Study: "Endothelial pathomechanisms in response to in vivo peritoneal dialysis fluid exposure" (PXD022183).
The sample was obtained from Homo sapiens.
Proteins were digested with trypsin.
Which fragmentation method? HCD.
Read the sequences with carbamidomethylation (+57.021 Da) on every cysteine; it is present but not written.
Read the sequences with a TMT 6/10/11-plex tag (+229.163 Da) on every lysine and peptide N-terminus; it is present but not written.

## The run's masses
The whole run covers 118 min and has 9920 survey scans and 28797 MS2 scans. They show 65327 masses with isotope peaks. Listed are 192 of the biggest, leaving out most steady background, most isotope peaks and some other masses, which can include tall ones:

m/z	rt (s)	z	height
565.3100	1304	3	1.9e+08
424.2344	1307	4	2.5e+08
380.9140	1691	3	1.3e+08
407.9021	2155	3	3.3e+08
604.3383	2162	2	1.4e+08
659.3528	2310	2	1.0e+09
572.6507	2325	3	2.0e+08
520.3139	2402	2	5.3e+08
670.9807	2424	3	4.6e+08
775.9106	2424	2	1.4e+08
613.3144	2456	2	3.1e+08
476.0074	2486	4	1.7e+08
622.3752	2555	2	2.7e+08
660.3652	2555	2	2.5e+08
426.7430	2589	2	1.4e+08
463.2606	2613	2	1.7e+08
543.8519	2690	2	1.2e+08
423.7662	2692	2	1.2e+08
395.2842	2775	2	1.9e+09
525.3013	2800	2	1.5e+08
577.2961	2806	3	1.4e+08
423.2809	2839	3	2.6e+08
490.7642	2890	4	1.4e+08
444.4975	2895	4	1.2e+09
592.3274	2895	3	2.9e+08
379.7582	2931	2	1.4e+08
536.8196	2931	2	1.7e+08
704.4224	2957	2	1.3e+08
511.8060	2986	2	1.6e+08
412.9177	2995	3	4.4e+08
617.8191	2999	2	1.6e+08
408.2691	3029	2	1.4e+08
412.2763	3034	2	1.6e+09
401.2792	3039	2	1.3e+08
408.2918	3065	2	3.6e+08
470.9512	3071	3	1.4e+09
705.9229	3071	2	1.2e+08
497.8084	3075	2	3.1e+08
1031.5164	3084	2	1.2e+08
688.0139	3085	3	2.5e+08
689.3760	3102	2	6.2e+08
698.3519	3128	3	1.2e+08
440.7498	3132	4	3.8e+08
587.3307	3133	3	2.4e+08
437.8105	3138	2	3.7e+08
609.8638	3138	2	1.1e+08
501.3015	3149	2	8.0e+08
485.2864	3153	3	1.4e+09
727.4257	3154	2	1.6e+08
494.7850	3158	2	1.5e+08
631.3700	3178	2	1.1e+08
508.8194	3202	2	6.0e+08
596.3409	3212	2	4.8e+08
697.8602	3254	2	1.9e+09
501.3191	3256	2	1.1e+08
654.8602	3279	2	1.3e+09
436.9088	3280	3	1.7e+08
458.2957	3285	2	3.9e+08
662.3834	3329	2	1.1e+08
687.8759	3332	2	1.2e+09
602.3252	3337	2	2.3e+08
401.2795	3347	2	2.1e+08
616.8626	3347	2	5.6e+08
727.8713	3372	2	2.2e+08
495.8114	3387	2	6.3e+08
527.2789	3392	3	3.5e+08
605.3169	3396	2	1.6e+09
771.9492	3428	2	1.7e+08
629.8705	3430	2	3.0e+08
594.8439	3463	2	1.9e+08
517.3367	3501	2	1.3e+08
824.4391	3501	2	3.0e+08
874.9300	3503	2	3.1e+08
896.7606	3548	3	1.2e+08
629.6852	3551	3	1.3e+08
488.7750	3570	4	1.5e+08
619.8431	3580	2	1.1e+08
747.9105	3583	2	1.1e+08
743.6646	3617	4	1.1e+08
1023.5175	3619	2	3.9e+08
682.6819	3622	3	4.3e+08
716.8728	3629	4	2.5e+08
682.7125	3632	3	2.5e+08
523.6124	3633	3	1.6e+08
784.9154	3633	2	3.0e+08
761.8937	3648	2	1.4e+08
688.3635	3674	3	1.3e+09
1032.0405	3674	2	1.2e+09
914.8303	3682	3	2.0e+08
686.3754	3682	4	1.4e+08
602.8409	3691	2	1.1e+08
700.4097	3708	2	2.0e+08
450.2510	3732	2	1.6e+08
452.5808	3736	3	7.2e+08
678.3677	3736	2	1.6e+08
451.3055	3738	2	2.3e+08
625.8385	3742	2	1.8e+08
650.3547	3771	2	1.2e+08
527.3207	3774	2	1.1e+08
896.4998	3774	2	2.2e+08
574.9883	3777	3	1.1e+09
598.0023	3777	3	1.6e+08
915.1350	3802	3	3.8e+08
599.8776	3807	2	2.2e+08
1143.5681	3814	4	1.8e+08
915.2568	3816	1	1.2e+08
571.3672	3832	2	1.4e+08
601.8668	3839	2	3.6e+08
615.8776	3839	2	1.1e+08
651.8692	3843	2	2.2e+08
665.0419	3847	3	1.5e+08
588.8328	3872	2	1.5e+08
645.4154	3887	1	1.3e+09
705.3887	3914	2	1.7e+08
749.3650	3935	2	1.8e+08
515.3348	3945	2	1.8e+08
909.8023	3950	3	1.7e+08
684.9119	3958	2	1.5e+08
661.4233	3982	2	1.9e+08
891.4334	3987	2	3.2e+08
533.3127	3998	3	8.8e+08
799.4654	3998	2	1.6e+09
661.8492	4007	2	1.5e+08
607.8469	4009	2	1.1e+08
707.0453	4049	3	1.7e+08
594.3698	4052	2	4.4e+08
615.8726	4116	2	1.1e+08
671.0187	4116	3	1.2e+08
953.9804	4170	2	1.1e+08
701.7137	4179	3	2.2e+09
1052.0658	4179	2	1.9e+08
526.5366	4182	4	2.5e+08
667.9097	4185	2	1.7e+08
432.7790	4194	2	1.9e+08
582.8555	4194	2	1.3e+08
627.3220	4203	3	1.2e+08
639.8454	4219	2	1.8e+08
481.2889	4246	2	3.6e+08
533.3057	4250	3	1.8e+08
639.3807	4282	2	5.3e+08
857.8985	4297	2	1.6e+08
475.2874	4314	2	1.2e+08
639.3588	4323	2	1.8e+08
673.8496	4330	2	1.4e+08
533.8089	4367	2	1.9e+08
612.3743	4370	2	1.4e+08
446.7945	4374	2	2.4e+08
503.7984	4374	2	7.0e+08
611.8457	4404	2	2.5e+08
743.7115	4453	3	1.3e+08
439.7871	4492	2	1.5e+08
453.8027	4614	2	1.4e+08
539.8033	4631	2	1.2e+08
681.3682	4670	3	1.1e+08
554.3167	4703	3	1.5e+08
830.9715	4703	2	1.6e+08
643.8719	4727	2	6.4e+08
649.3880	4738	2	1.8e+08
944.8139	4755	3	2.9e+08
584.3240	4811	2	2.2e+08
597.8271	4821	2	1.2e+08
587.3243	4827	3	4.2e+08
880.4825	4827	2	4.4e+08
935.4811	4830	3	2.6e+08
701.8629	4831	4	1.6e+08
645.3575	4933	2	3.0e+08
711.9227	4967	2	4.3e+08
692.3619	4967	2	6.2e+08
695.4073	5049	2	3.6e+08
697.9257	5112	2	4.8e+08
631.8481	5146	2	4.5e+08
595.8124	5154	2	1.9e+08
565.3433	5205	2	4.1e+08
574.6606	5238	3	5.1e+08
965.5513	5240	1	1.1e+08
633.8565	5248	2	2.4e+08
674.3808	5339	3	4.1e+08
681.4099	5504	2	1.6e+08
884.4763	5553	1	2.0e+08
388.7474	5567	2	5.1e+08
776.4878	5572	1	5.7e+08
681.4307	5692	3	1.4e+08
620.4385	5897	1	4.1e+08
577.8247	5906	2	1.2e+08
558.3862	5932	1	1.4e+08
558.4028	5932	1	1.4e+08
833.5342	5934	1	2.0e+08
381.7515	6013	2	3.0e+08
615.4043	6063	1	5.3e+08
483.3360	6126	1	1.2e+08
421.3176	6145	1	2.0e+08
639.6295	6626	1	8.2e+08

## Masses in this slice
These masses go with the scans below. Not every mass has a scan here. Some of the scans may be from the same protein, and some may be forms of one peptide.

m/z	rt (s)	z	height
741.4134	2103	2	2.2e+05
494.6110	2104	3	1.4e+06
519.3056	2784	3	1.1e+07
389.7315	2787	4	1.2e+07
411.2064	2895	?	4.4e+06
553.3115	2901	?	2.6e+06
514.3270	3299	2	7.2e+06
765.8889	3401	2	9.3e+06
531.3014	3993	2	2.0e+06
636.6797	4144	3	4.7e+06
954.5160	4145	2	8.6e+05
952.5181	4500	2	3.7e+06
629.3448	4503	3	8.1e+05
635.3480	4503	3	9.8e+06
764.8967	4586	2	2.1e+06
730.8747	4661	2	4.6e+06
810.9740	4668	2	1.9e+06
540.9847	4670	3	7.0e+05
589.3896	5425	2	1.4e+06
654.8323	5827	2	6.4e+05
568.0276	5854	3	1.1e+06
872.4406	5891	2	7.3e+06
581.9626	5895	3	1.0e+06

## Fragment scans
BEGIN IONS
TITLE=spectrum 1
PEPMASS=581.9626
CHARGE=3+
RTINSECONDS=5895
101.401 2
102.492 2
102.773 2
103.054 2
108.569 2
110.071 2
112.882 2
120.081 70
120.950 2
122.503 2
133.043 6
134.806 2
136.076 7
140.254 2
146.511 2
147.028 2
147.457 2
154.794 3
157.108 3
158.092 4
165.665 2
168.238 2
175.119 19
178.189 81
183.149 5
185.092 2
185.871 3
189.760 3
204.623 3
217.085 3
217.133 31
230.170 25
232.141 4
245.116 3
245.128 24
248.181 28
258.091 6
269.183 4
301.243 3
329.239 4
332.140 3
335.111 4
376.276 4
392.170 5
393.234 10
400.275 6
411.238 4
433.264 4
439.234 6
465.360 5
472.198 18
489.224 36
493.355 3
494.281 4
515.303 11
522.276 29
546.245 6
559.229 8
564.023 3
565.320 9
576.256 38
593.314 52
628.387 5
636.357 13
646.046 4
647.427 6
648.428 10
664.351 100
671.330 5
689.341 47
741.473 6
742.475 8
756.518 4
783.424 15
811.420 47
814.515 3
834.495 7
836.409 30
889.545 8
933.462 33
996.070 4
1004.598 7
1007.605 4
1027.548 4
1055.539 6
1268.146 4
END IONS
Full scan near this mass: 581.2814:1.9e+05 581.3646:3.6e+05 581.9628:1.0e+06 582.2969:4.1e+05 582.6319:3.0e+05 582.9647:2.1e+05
Assignment: YEAAFPFLSPCGR
Estimated confidence: firm
Protein: UPF0598 protein C8orf82 (C8orf82, Q6P1X6)
Peak assignments: 120.081 imm F; 133.043 imm C(cam); 136.076 imm Y; 157.108 y1-H2O; 158.092 y1-NH3; 175.119 y1; 185.092 int(SP); 217.133 int(FP-CO); 230.170 intact tag; 232.141 y2; 245.116 y4²⁺; 245.128 int(FP); 258.091 int(PC); 392.170 y3; 393.234 b1; 472.198 y4-NH3; 489.224 y4; 494.281 a2; 522.276 b2; 559.229 y5-NH3; 565.320 a3; 576.256 y5; 593.314 b3; 636.357 a4; 664.351 b4; 671.330 y6-H2O; 689.341 y6; 783.424 a5; 811.420 b5; 836.409 y7; 933.462 y8; 1027.548 a7; 1055.539 b7

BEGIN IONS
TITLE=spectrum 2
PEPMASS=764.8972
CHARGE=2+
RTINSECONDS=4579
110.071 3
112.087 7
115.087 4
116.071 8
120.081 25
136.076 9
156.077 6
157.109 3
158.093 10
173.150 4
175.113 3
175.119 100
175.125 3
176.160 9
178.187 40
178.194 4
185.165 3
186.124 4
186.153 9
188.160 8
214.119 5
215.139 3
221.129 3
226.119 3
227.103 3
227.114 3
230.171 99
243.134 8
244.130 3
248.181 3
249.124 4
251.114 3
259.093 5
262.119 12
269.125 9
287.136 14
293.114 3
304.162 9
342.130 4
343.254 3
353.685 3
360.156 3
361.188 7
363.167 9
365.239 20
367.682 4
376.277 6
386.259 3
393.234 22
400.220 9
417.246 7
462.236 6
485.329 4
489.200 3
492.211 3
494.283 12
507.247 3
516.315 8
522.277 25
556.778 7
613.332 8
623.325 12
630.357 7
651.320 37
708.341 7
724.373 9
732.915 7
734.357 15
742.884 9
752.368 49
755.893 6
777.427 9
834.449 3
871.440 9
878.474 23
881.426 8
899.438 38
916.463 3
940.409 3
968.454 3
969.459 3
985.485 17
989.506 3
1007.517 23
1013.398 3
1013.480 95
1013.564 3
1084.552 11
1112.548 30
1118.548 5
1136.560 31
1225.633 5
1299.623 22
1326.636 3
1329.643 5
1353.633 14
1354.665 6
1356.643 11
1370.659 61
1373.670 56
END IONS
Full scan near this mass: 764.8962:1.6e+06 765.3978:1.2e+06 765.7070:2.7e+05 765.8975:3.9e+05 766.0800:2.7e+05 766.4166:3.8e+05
Assignment: YQ(deam)ETFNVIER
Estimated confidence: firm
Protein: Delta(3,5)-Delta(2,4)-dienoyl-CoA isomerase, mitochondrial (ECH1, Q13011)
Peak assignments: 112.087 imm R-NH3; 120.081 imm F; 136.076 imm Y; 157.109 y1-H2O; 158.093 y1-NH3; 175.119 y1; 186.124 int(NV-CO); 214.119 int(NV); 215.139 int(IE-CO); 221.129 int(TF-CO); 230.171 intact tag; 243.134 int(IE); 249.124 int(TF); 259.093 int(Q(deam)E); 262.119 int(FN); 287.136 y2-NH3; 304.162 y2; 361.188 int(FNV); 363.167 int(TFN); 365.239 a1; 393.234 b1; 400.220 y3-NH3; 417.246 y3; 462.236 int(TFNV); 492.211 int(ETFN); 494.283 a2; 516.315 y4; 522.277 b2; 613.332 y5-NH3; 623.325 a3; 630.357 y5; 651.320 b3; 724.373 a4; 734.357 b4-H2O; 752.368 b4; 755.893 parent-H2O²⁺; 777.427 y6; 871.440 a5; 878.474 y7; 881.426 b5-H2O; 899.438 b5; 985.485 a6; 989.506 y8-H2O; 1007.517 y8; 1013.480 b6; 1084.552 a7; 1112.548 b7; 1118.548 y9-H2O; 1136.560 y9; 1225.633 b8; 1354.665 b9

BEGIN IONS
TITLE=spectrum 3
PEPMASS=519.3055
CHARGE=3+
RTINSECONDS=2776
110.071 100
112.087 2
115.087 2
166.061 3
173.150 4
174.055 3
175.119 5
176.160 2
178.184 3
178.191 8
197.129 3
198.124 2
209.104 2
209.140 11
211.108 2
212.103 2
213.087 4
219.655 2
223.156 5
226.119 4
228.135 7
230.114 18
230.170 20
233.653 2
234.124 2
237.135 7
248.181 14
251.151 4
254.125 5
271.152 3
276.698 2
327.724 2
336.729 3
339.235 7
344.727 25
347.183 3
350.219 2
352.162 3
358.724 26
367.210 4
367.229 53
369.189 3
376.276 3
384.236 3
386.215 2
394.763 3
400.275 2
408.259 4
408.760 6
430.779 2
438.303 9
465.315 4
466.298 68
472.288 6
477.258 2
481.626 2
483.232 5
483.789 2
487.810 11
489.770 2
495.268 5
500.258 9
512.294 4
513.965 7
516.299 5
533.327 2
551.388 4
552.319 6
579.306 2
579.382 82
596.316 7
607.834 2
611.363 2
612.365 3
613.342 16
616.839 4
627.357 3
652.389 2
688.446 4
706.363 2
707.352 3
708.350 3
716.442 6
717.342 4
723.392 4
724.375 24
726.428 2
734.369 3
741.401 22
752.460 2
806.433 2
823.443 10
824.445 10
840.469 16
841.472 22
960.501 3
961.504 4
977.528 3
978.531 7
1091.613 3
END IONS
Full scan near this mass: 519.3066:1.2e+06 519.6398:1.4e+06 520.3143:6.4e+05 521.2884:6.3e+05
Assignment: HVLHVQLNRPN
Estimated confidence: firm
Protein: Delta(3,5)-Delta(2,4)-dienoyl-CoA isomerase, mitochondrial (ECH1, Q13011)
Peak assignments: 110.071 imm H; 112.087 imm R-NH3; 209.140 int(HV-CO); 212.103 y2-H2O; 213.087 y2-NH3; 223.156 int(LH-CO); 228.135 int(VQ); 230.114 y2; 230.170 intact tag; 233.653 b2²⁺; 237.135 int(HV); 251.151 int(LH); 271.152 int(NR); 339.235 a1; 350.219 int(VLH); 358.724 b4²⁺; 367.229 b1; 369.189 y3-NH3; 384.236 int(LNR); 386.215 y3; 408.259 b5²⁺; 438.303 a2; 466.298 b2; 472.288 b6²⁺; 483.232 y4-NH3; 500.258 y4; 512.294 int(QLNR); 551.388 a3; 579.382 b3; 596.316 y5-NH3; 613.342 y5; 688.446 a4; 716.442 b4; 724.375 y6-NH3; 741.401 y6; 823.443 y7-NH3; 824.445 y7-NH3 13C; 840.469 y7; 960.501 y8-NH3; 977.528 y8

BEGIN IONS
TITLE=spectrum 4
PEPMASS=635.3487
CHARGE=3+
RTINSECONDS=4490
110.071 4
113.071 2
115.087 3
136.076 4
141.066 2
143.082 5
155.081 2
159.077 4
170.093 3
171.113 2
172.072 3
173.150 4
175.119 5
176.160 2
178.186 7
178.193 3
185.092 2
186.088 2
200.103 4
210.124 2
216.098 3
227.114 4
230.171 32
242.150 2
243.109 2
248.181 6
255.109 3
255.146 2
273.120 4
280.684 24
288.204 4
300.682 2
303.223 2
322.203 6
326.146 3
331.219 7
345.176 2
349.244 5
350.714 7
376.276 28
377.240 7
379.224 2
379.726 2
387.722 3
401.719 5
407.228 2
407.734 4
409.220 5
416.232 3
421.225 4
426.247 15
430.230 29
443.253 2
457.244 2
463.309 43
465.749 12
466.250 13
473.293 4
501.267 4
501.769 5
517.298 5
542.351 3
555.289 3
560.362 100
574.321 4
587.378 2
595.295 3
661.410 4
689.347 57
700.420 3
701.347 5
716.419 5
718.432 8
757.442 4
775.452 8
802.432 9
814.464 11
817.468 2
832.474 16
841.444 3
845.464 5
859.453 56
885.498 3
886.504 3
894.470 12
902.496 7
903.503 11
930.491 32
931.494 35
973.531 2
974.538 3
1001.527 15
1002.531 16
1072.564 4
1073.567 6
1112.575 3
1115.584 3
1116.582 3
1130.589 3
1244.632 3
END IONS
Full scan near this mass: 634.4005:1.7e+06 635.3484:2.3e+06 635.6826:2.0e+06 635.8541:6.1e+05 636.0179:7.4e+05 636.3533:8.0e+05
Assignment: TWGDLGAAAGGGTPSK
Estimated confidence: firm
Protein: cAMP-dependent protein kinase type II-beta regulatory subunit (PRKAR2B, P31323)
Peak assignments: 115.087 int(AA-CO); 141.066 int(GT-H2O); 143.082 int(AA); 159.077 int(GT); 171.113 int(LG); 172.072 int(GGG); 185.092 int(PS); 186.088 int(AGG); 200.103 int(GAA); 216.098 int(GGT); 230.171 intact tag; 242.150 int(LGA); 243.109 int(AGGG); 273.120 int(GGGT); 280.684 y3²⁺; 303.223 a1; 322.203 y4-H2O²⁺; 331.219 b1; 350.714 y5-H2O²⁺; 376.276 y1; 379.224 y6-H2O²⁺; 407.734 y7-H2O²⁺; 443.253 y8-H2O²⁺; 463.309 y2; 517.298 b2; 542.351 y3-H2O; 560.362 y3; 574.321 b3; 661.410 y4; 689.347 b4; 700.420 y5-H2O; 718.432 y5; 757.442 y6-H2O; 775.452 y6; 802.432 b5; 814.464 y7-H2O; 832.474 y7; 841.444 b6-H2O; 859.453 b6; 885.498 y8-H2O; 886.504 y8-H2O 13C; 902.496 a7; 930.491 b7; 931.494 b7 13C; 973.531 a8; 1001.527 b8; 1002.531 b8 13C; 1072.564 b9

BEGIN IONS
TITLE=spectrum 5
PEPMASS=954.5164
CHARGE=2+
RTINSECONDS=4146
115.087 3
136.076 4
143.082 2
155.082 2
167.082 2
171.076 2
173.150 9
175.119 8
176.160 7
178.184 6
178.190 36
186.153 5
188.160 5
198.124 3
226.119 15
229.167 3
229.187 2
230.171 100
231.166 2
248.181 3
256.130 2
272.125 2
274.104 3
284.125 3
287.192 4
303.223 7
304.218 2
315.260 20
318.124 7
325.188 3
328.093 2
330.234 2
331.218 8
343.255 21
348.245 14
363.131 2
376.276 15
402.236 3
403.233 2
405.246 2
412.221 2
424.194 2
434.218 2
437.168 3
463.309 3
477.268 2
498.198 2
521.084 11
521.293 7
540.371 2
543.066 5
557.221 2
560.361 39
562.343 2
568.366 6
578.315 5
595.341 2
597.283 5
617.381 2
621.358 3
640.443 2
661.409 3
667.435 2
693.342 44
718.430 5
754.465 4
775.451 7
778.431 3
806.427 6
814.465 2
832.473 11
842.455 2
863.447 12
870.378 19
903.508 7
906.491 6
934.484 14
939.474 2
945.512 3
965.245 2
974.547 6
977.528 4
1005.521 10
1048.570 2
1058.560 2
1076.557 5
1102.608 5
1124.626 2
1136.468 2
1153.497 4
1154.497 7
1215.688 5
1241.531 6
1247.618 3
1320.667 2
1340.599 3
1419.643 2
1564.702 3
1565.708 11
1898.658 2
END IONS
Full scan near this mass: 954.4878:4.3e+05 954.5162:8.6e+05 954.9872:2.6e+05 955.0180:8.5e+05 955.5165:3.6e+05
Relative to scan 4, the neutral mass is about 3.99 Da heavier. Recurring here: scan 4's b1, y1, y2, y3, y4, y5, y6 and y7. Moved by the same mass: scan 4's b2 to 521.293, b3 to 578.315, b4 to 693.342, b5 to 806.427, b6 to 863.447.
Assignment: TW(kyn)GDLGAAAGGGTPSK
Estimated confidence: good
Protein: cAMP-dependent protein kinase type II-beta regulatory subunit (PRKAR2B, P31323)
Peak assignments: 230.171 intact tag; 256.130 int(GTP); 303.223 a1; 331.218 b1; 363.131 int(W(kyn)GD); 376.276 y1; 463.309 y2; 521.293 b2; 560.361 y3; 578.315 b3; 661.409 y4; 693.342 b4; 718.430 y5; 775.451 y6; 778.431 a5; 806.427 b5; 814.465 y7-H2O; 832.473 y7; 863.447 b6; 903.508 y8; 906.491 a7; 934.484 b7; 945.512 parent-H2O²⁺; 974.547 y9; 977.528 a8; 1005.521 b8; 1048.570 a9; 1076.557 b9; 1102.608 y11; 1215.688 y12; 1247.618 b12

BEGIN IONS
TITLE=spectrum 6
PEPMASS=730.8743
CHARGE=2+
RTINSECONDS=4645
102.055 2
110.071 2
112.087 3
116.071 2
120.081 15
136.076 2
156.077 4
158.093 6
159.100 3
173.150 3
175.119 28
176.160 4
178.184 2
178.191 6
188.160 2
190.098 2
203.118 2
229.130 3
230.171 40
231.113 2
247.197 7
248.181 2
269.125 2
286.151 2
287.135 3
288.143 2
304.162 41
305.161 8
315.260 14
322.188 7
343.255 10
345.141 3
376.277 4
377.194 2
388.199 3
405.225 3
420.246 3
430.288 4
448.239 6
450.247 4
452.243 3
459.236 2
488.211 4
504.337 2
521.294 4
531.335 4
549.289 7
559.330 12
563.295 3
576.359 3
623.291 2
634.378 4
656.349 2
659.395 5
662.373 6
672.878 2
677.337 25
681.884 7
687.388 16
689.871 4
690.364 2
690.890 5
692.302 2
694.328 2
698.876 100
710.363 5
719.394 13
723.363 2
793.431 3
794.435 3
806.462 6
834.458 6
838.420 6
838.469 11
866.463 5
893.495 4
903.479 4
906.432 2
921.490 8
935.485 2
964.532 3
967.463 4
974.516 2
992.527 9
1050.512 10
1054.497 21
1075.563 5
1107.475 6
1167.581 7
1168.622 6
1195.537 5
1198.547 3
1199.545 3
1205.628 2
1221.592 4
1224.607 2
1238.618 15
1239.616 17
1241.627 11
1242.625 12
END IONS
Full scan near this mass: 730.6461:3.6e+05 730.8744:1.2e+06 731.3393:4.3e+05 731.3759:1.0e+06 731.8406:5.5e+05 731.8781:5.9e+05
Assignment: ISEQFSAM(ox)FR
Estimated confidence: firm
Protein: Tubulin beta-6 chain (TUBB6, Q9BUF5)
Peak assignments: 102.055 imm E; 112.087 imm R-NH3; 120.081 imm F; 158.093 y1-NH3; 175.119 y1; 230.171 intact tag; 305.161 y2-NH3; 315.260 a1; 322.188 y2; 343.255 b1; 345.141 int(SEQ); 405.225 y3-CH4SO; 430.288 b2; 531.335 a3; 559.330 b3; 563.295 y5-CH4SO; 659.395 a4; 687.388 b4; 698.876 parent-CH4SO²⁺; 710.363 y6-CH4SO; 806.462 a5; 834.458 b5; 838.420 y7-CH4SO; 893.495 a6; 903.479 b6-H2O; 921.490 b6; 964.532 a7; 967.463 y8-CH4SO; 974.516 b7-H2O; 992.527 b7; 1054.497 y9-CH4SO; 1075.563 b8-CH4SO

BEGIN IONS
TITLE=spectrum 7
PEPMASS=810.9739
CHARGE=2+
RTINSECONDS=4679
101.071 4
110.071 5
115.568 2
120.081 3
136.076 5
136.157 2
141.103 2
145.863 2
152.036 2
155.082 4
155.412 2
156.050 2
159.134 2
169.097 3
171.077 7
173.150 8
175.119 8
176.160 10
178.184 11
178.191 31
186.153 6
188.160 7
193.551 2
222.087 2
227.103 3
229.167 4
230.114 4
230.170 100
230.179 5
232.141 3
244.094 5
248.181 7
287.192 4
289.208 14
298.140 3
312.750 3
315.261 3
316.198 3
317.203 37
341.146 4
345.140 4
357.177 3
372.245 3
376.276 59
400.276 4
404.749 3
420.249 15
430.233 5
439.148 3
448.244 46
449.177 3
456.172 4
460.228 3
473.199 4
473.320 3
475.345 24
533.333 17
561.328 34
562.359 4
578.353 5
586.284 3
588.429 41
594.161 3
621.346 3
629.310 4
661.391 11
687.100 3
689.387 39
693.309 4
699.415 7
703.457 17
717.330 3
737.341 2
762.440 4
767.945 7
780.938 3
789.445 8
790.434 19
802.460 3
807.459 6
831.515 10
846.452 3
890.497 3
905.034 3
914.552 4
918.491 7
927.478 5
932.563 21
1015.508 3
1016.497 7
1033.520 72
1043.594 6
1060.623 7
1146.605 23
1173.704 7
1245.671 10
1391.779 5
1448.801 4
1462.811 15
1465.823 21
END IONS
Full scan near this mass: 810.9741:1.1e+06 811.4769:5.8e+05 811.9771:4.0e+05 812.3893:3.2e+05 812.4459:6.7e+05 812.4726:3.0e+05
Assignment: SMLQTQDLVK
Estimated confidence: firm
Protein: Delta(3,5)-Delta(2,4)-dienoyl-CoA isomerase, mitochondrial (ECH1, Q13011)
Peak assignments: 101.071 imm Q; 230.114 int(QT); 230.170 intact tag; 244.094 int(QD); 289.208 a1; 317.203 b1; 345.140 int(TQD); 357.177 int(QDL); 376.276 y1; 420.249 a2; 430.233 b2-H2O; 448.244 b2; 473.199 int(QTQD); 475.345 y2; 533.333 a3; 561.328 b3; 578.353 y8-H2O²⁺; 588.429 y3; 661.391 a4; 689.387 b4; 703.457 y4; 762.440 a5; 790.434 b5; 802.460 parent-NH3²⁺; 831.515 y5; 890.497 a6; 914.552 y6-H2O; 918.491 b6; 932.563 y6; 1015.508 b7-H2O; 1016.497 b7-NH3; 1033.520 b7; 1043.594 y7-NH3; 1060.623 y7; 1146.605 b8; 1173.704 y8; 1245.671 b9

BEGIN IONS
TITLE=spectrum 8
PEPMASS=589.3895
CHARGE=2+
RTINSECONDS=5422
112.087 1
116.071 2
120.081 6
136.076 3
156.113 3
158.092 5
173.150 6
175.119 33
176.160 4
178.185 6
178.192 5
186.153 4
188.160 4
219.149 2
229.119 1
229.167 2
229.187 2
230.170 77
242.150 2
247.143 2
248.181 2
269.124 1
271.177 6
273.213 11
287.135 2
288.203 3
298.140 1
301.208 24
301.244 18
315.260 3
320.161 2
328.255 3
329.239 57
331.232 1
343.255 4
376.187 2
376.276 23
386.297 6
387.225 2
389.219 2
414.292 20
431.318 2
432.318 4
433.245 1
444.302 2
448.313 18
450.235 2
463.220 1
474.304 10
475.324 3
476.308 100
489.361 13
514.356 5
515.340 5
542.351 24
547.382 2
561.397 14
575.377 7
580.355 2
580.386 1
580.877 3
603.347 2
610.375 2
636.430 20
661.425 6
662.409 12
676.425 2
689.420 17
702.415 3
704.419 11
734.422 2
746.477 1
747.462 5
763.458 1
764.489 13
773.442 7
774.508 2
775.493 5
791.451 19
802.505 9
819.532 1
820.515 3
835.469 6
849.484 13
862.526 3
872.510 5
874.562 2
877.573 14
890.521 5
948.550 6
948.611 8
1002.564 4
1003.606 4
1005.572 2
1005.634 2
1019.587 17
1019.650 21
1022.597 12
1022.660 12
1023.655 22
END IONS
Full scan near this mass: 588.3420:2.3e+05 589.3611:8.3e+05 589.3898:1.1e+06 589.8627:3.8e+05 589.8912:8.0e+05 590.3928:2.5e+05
Assignment: AIGAFLK
Estimated confidence: good
Protein: 4'-phosphopantetheine phosphatase (PANK4, Q9NVE7)
Peak assignments: 120.081 imm F; 230.170 intact tag; 242.150 int(IGA); 273.213 a1; 301.208 b1; 376.276 y1; 386.297 a2; 389.219 int(IGAF); 414.292 b2; 489.361 y2; 514.356 a4; 542.351 b4; 580.386 parent-H2O²⁺; 580.877 parent-NH3²⁺; 636.430 y3; 661.425 a5; 689.420 b5; 747.462 y5-NH3; 764.489 y5; 774.508 a6; 802.505 b6; 877.573 y6

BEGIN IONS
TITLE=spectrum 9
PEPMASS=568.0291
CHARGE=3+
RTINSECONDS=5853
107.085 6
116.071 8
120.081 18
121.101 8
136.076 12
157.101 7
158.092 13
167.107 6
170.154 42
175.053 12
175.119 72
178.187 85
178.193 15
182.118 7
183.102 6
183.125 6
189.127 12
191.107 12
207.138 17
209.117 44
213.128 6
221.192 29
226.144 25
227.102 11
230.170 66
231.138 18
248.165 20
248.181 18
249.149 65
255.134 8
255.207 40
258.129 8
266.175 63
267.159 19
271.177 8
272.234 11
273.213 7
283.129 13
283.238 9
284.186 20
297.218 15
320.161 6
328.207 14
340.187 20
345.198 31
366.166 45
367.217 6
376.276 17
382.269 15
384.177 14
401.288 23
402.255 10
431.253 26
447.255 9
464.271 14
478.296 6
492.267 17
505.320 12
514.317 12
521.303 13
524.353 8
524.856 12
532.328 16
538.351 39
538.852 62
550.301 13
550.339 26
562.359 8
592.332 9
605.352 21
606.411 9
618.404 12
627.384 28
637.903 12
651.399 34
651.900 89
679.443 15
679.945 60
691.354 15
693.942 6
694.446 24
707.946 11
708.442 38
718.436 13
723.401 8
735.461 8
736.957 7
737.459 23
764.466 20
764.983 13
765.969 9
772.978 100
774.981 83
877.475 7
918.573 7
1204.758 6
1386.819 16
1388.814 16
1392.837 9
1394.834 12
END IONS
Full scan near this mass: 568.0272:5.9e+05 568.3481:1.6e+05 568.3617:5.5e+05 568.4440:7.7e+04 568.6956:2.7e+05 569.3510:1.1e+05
Assignment: DFLLKPELLR
Estimated confidence: firm
Protein: Spliceosome RNA helicase DDX39B (DDX39B, Q13838) (or a close relative)
Peak assignments: 120.081 imm F; 158.092 y1-NH3; 175.119 y1; 230.170 intact tag; 271.177 y2-NH3; 345.198 b1; 401.288 y3; 464.271 a2; 492.267 b2; 538.351 b5²⁺; 605.352 b3; 627.384 y5; 651.399 b7²⁺; 679.443 y9²⁺; 707.946 b8²⁺; 718.436 b4

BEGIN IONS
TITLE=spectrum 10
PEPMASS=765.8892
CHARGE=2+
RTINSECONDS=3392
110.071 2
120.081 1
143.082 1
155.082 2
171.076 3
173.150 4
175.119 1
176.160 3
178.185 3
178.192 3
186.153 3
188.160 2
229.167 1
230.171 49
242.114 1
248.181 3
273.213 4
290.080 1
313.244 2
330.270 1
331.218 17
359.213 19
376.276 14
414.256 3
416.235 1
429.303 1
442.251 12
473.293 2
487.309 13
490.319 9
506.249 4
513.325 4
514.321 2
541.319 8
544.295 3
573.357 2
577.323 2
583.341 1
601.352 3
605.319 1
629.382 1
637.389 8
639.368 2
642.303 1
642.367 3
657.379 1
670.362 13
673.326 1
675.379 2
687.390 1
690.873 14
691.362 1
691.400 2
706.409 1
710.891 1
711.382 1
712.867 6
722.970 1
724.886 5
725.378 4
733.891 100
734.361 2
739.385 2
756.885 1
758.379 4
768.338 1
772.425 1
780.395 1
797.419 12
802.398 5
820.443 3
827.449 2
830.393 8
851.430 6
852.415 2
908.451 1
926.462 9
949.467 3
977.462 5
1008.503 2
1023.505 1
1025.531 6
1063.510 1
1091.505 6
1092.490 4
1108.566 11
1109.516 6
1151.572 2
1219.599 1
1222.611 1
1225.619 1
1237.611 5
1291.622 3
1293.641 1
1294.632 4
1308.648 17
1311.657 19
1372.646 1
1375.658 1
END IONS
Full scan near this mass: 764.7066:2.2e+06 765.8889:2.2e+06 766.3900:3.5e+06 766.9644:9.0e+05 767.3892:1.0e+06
Assignment: EM(ox)VECFNK
Estimated confidence: firm
Protein: Delta(3,5)-Delta(2,4)-dienoyl-CoA isomerase, mitochondrial (ECH1, Q13011)
Peak assignments: 120.081 imm F; 230.171 intact tag; 331.218 a1; 359.213 b1; 376.276 y1; 442.251 b2-CH4SO; 473.293 y2-NH3; 490.319 y2; 506.249 b2; 541.319 b3-CH4SO; 577.323 a3; 605.319 b3; 637.389 y3; 670.362 b4-CH4SO; 733.891 parent-CH4SO²⁺; 734.361 b4; 756.885 parent-H2O²⁺; 780.395 y4-NH3; 797.419 y4; 830.393 b5-CH4SO; 908.451 y5-H2O; 926.462 y5; 977.462 b6-CH4SO; 1008.503 y6-NH3; 1025.531 y6; 1091.505 b7-CH4SO; 1108.566 y7-CH4SO

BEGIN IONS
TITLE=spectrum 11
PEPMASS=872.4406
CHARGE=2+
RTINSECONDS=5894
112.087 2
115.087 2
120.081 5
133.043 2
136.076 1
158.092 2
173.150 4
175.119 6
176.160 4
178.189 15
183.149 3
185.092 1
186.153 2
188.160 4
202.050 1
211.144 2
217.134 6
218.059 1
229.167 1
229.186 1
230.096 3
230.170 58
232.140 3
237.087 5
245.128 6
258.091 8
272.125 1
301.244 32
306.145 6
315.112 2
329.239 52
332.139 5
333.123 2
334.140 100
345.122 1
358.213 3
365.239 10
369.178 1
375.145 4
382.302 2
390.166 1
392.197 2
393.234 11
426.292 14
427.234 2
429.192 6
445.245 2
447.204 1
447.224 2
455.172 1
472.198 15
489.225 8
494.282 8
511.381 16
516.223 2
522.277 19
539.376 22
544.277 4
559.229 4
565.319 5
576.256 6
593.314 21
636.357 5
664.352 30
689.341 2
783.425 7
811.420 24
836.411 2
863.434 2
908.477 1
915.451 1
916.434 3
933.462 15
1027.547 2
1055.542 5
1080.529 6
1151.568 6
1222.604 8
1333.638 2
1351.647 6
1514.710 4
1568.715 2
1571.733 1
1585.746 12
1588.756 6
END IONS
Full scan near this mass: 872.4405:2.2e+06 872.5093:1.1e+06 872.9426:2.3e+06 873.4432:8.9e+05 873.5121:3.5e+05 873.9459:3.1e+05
The same neutral mass as scan 1, at another charge and at about the same time. Shared peaks include scan 1's b7, y1, y2, y4, y5, y6, y7 and y8.
Assignment: YEAAFPFLSPCGR
Estimated confidence: firm
Protein: UPF0598 protein C8orf82 (C8orf82, Q6P1X6)
Peak assignments: 112.087 imm R-NH3; 120.081 imm F; 133.043 imm C(cam); 136.076 imm Y; 158.092 y1-NH3; 175.119 y1; 230.170 intact tag; 232.140 y2; 272.125 int(EAA); 315.112 int(PCG); 345.122 int(SPC); 358.213 int(PFL); 365.239 a1; 375.145 y3-NH3; 392.197 int(FPF); 393.234 b1; 445.245 int(PFLS); 472.198 y4-NH3; 489.225 y4; 494.282 a2; 522.277 b2; 559.229 y5-NH3; 565.319 a3; 576.256 y5; 593.314 b3; 636.357 a4; 664.352 b4; 689.341 y6; 783.425 a5; 811.420 b5; 836.411 y7; 863.434 parent-H2O²⁺; 908.477 b6; 915.451 y8-H2O; 916.434 y8-NH3; 933.462 y8; 1027.547 a7; 1055.542 b7; 1080.529 y9; 1151.568 y10; 1222.604 y11; 1333.638 y12-H2O; 1351.647 y12

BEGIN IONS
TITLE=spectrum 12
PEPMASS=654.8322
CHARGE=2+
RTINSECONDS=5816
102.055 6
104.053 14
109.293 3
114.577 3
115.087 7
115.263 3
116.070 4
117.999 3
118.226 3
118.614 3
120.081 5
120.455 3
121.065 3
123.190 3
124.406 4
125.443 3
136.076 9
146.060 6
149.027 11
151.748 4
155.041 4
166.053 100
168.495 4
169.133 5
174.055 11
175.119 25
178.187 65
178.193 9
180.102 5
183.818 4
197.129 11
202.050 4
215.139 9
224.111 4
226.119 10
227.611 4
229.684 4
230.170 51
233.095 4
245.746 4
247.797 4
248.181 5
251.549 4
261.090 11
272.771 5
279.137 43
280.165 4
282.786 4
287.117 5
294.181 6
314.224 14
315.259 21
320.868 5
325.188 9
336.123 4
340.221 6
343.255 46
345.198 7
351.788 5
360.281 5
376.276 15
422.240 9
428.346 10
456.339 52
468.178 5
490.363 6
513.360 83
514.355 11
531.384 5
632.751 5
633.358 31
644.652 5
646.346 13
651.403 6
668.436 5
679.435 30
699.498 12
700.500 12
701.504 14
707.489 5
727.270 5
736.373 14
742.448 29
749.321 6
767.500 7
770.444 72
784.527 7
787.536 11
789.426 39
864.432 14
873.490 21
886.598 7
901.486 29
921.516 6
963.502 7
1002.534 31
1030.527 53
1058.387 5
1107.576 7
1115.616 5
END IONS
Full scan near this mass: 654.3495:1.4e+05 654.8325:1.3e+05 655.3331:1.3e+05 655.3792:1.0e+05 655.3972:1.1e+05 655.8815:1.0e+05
Assignment: LLGPCMEIM(ox)
Estimated confidence: firm
Protein: cAMP-dependent protein kinase type II-beta regulatory subunit (PRKAR2B, P31323)
Peak assignments: 102.055 imm E; 104.053 imm M; 166.053 y1; 215.139 y2-CH4SO; 230.170 intact tag; 279.137 y2; 315.259 a1; 343.255 b1; 428.346 a2; 456.339 b2; 513.360 b3; 742.448 a5; 770.444 b5; 873.490 a6; 901.486 b6; 1002.534 a7; 1030.527 b7

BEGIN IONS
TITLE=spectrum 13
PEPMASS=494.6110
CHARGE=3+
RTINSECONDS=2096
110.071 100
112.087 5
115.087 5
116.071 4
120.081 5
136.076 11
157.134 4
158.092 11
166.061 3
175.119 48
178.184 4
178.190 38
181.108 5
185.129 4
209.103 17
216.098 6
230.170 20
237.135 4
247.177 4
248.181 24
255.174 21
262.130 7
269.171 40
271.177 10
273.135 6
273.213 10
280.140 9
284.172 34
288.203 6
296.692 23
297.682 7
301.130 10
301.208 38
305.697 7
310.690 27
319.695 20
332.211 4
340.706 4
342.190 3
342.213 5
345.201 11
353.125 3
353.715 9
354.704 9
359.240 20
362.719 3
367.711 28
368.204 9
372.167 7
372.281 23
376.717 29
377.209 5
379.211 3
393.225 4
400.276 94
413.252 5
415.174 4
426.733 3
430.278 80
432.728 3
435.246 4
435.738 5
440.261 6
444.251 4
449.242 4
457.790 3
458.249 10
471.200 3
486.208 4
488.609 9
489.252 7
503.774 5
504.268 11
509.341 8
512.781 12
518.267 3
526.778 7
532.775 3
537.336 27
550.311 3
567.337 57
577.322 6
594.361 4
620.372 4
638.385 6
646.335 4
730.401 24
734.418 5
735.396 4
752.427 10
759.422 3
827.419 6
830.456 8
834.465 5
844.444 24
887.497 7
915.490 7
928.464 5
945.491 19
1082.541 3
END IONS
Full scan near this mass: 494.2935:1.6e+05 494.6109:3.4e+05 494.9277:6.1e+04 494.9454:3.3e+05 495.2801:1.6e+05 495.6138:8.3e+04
Assignment: AVHTNYHAALR
Estimated confidence: firm
Protein: 4'-phosphopantetheine phosphatase (PANK4, Q9NVE7)
Peak assignments: 110.071 imm H; 112.087 imm R-NH3; 136.076 imm Y; 157.134 int(AL-CO); 158.092 y1-NH3; 175.119 y1; 181.108 int(HA-CO); 185.129 int(AL); 209.103 int(HA); 216.098 int(TN); 230.170 intact tag; 237.135 int(VH); 269.171 b3²⁺; 271.177 y2-NH3; 273.135 int(YH-CO); 273.213 a1; 280.140 int(HAA); 284.172 y5²⁺; 288.203 y2; 301.130 int(YH); 301.208 b1; 310.690 b4-H2O²⁺; 319.695 b4²⁺; 342.213 y3-NH3; 359.240 y3; 367.711 b5-H2O²⁺; 368.204 b5-NH3²⁺; 372.167 int(YHA); 372.281 a2; 376.717 b5²⁺; 393.225 int(HAAL); 400.276 b2; 413.252 y4-NH3; 415.174 int(NYH); 430.278 y4; 449.242 b6-H2O²⁺; 458.249 b6²⁺; 486.208 int(NYHA); 488.609 parent-H2O³⁺; 509.341 a3; 518.267 b7-NH3²⁺; 526.778 b7²⁺; 532.775 y9-H2O²⁺; 537.336 b3; 550.311 y5-NH3; 567.337 y5; 620.372 b4-H2O; 638.385 b4; 730.401 y6; 734.418 b5-H2O; 735.396 b5-NH3; 752.427 b5; 827.419 y7-NH3; 844.444 y7; 887.497 a6; 915.490 b6; 928.464 y8-NH3; 945.491 y8; 1082.541 y9

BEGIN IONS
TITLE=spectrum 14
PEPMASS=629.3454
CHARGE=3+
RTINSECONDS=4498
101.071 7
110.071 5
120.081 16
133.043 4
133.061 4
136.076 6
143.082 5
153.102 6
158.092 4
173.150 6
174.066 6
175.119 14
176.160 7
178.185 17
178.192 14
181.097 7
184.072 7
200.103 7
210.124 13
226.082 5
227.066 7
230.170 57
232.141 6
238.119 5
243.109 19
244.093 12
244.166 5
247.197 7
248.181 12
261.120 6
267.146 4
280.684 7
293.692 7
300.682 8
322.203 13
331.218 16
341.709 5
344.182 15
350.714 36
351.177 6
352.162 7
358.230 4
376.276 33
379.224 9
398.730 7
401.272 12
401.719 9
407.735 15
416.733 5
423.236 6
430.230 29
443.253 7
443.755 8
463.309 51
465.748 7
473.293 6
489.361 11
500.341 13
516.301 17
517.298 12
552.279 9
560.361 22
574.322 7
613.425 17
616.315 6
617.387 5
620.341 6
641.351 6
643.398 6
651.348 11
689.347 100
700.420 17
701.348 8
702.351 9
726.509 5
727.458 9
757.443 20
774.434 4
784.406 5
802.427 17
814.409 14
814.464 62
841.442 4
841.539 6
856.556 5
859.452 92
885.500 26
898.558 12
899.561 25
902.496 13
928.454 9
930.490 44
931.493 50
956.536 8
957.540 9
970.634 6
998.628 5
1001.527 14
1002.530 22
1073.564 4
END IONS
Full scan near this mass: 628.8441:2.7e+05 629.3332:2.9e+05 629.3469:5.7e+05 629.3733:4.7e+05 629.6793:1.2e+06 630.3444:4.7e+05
Compared with scan 4, this peptide measures about 18.01 Da lighter. The peaks in common include scan 4's b5, b6, b7, b8, y1, y2, y3 and y3²⁺. Shifted by that mass: that scan's y4 to 643.398, y5 to 700.420, y6 to 757.443, y7 to 814.464.
Assignment: TWGDLGAAAGGGT(-h2o)PSK
Estimated confidence: good
Protein: cAMP-dependent protein kinase type II-beta regulatory subunit (PRKAR2B, P31323)
Peak assignments: 143.082 int(AA); 153.102 int(T(-h2o)P-CO); 181.097 int(T(-h2o)P); 200.103 int(GAA); 230.170 intact tag; 238.119 int(GT(-h2o)P); 243.109 int(AGGG); 280.684 y3²⁺; 322.203 y4²⁺; 331.218 b1; 341.709 y5-H2O²⁺; 350.714 y5²⁺; 376.276 y1; 379.224 y6²⁺; 398.730 y7-H2O²⁺; 407.735 y7²⁺; 443.253 y8²⁺; 443.755 y8²⁺ 13C; 463.309 y2; 517.298 b2; 560.361 y3; 574.322 b3; 643.398 y4; 689.347 b4; 700.420 y5; 757.443 y6; 774.434 a5; 802.427 b5; 814.464 y7; 841.442 b6-H2O; 859.452 b6; 885.500 y8; 902.496 a7; 930.490 b7; 931.493 b7 13C; 956.536 y9; 957.540 y9 13C; 1001.527 b8

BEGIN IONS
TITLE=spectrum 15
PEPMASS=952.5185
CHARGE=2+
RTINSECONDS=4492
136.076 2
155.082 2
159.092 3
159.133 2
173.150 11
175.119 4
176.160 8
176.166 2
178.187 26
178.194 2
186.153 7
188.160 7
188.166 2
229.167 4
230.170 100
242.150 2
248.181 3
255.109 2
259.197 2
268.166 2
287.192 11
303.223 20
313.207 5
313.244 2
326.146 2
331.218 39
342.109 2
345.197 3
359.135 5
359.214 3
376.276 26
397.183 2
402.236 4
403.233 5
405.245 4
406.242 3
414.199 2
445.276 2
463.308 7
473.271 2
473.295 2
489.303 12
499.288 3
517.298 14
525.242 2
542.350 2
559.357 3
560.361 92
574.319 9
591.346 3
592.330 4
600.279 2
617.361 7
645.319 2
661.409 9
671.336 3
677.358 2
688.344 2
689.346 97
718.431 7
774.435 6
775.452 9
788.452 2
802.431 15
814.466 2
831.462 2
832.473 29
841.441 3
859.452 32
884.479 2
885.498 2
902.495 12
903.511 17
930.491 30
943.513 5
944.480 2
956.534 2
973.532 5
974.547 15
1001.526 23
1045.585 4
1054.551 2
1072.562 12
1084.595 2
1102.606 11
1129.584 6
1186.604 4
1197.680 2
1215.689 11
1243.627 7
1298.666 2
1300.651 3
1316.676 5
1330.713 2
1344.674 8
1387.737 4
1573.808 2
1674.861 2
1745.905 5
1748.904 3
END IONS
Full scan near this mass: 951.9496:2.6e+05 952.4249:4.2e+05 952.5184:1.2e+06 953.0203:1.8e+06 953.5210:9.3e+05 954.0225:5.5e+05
Same neutral mass as scan 4, at another charge and at about the same time. Recurring here: scan 4's b9, y1, y2, y3, y4, y5, y6 and y7.
Assignment: TWGDLGAAAGGGTPSK
Estimated confidence: firm
Protein: cAMP-dependent protein kinase type II-beta regulatory subunit (PRKAR2B, P31323)
Peak assignments: 159.092 imm W; 230.170 intact tag; 242.150 int(LGA); 303.223 a1; 331.218 b1; 359.135 int(WGD); 376.276 y1; 463.308 y2; 489.303 a2; 499.288 b2-H2O; 517.298 b2; 542.350 y3-H2O; 560.361 y3; 574.319 b3; 661.409 y4; 671.336 b4-H2O; 689.346 b4; 718.431 y5; 774.435 a5; 775.452 y6; 802.431 b5; 814.466 y7-H2O; 831.462 a6; 832.473 y7; 841.441 b6-H2O; 859.452 b6; 885.498 y8-H2O; 902.495 a7; 903.511 y8; 930.491 b7; 943.513 parent-H2O²⁺; 956.534 y9-H2O; 973.532 a8; 974.547 y9; 1001.526 b8; 1045.585 y10; 1054.551 b9-H2O; 1072.562 b9; 1084.595 y11-H2O; 1102.606 y11; 1129.584 b10; 1186.604 b11; 1197.680 y12-H2O; 1215.689 y12; 1243.627 b12; 1316.676 a13; 1330.713 y13; 1344.674 b13; 1387.737 y14; 1573.808 y15

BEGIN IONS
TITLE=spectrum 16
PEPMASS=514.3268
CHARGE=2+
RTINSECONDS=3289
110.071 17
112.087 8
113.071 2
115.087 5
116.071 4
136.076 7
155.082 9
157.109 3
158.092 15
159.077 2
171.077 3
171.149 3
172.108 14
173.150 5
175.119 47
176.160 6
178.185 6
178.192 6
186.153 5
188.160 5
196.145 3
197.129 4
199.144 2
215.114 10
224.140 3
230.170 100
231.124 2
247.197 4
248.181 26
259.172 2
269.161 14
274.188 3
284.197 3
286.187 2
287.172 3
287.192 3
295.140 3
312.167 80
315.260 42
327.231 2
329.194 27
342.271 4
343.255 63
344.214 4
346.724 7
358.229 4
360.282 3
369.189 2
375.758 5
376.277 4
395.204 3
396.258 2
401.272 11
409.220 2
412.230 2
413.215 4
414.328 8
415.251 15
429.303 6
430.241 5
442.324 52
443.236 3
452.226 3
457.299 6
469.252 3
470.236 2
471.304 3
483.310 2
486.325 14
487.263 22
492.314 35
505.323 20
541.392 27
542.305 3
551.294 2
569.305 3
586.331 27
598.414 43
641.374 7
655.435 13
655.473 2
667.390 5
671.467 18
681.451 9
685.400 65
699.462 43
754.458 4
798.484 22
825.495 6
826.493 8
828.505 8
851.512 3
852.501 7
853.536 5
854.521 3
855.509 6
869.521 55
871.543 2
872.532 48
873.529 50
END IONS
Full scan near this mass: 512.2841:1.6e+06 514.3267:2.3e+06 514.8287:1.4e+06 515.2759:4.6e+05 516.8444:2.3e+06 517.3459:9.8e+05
Assignment: IVVGTPGR
Estimated confidence: firm
Protein: Spliceosome RNA helicase DDX39B (DDX39B, Q13838) (or a close relative)
Peak assignments: 112.087 imm R-NH3; 155.082 int(PG); 157.109 y1-H2O; 158.092 y1-NH3; 159.077 int(GT); 171.149 int(VV-CO); 175.119 y1; 199.144 int(VV); 215.114 y2-NH3; 230.170 intact tag; 312.167 y3-NH3; 315.260 a1; 329.194 y3; 343.255 b1; 412.230 y4-H2O; 413.215 y4-NH3; 414.328 a2; 430.241 y4; 442.324 b2; 469.252 y5-H2O; 470.236 y5-NH3; 487.263 y5; 505.323 parent-H2O²⁺; 541.392 b3; 569.305 y6-NH3; 586.331 y6; 598.414 b4; 667.390 y7-H2O; 671.467 a5; 681.451 b5-H2O; 685.400 y7; 699.462 b5; 853.536 b7

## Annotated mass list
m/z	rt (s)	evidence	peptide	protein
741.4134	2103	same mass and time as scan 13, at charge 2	AVHTNYHAALR	PANK4
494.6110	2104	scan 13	AVHTNYHAALR	PANK4
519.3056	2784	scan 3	HVLHVQLNRPN	ECH1
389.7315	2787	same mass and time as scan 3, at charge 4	HVLHVQLNRPN	ECH1
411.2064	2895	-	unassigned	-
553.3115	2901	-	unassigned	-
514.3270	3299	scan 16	IVVGTPGR	DDX39B (or a close relative)
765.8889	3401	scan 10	EM(ox)VECFNK	ECH1
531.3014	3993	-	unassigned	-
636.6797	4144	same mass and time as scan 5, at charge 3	TW(kyn)GDLGAAAGGGTPSK	PRKAR2B
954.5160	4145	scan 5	TW(kyn)GDLGAAAGGGTPSK	PRKAR2B
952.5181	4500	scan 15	TWGDLGAAAGGGTPSK	PRKAR2B
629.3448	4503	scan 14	TWGDLGAAAGGGT(-h2o)PSK	PRKAR2B
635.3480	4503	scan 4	TWGDLGAAAGGGTPSK	PRKAR2B
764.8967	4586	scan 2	YQ(deam)ETFNVIER	ECH1
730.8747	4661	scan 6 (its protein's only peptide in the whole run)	ISEQFSAM(ox)FR	TUBB6 (rests on one peptide)
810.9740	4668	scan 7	SMLQTQDLVK	ECH1
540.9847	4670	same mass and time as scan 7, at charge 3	SMLQTQDLVK	ECH1
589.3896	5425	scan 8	AIGAFLK	PANK4
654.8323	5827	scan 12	LLGPCMEIM(ox)	PRKAR2B
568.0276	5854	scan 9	DFLLKPELLR	DDX39B (or a close relative)
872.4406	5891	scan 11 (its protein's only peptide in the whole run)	YEAAFPFLSPCGR	C8orf82 (rests on one peptide)
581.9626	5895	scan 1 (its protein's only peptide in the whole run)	YEAAFPFLSPCGR	C8orf82 (rests on one peptide)

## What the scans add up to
- Scans 2, 3, 7 and 10: 4 peptides of Delta(3,5)-Delta(2,4)-dienoyl-CoA isomerase, mitochondrial (ECH1, Q13011). These scans cover residues 66-76, 88-95, 149-158 and 300-309 of its 328 residues.
- Scans 4, 5, 12, 14 and 15: 2 peptides of cAMP-dependent protein kinase type II-beta regulatory subunit (PRKAR2B, P31323). These scans cover residues 57-72 and 384-392 of its 418 residues.
- Scans 8 and 13: 2 peptides of 4'-phosphopantetheine phosphatase (PANK4, Q9NVE7). These scans cover residues 361-367 and 729-739 of its 773 residues.
- Scans 9 and 16: 2 peptides of Spliceosome RNA helicase DDX39B (DDX39B, Q13838). These scans cover residues 49-58 and 168-175 of its 428 residues. Each could also come from a close relative.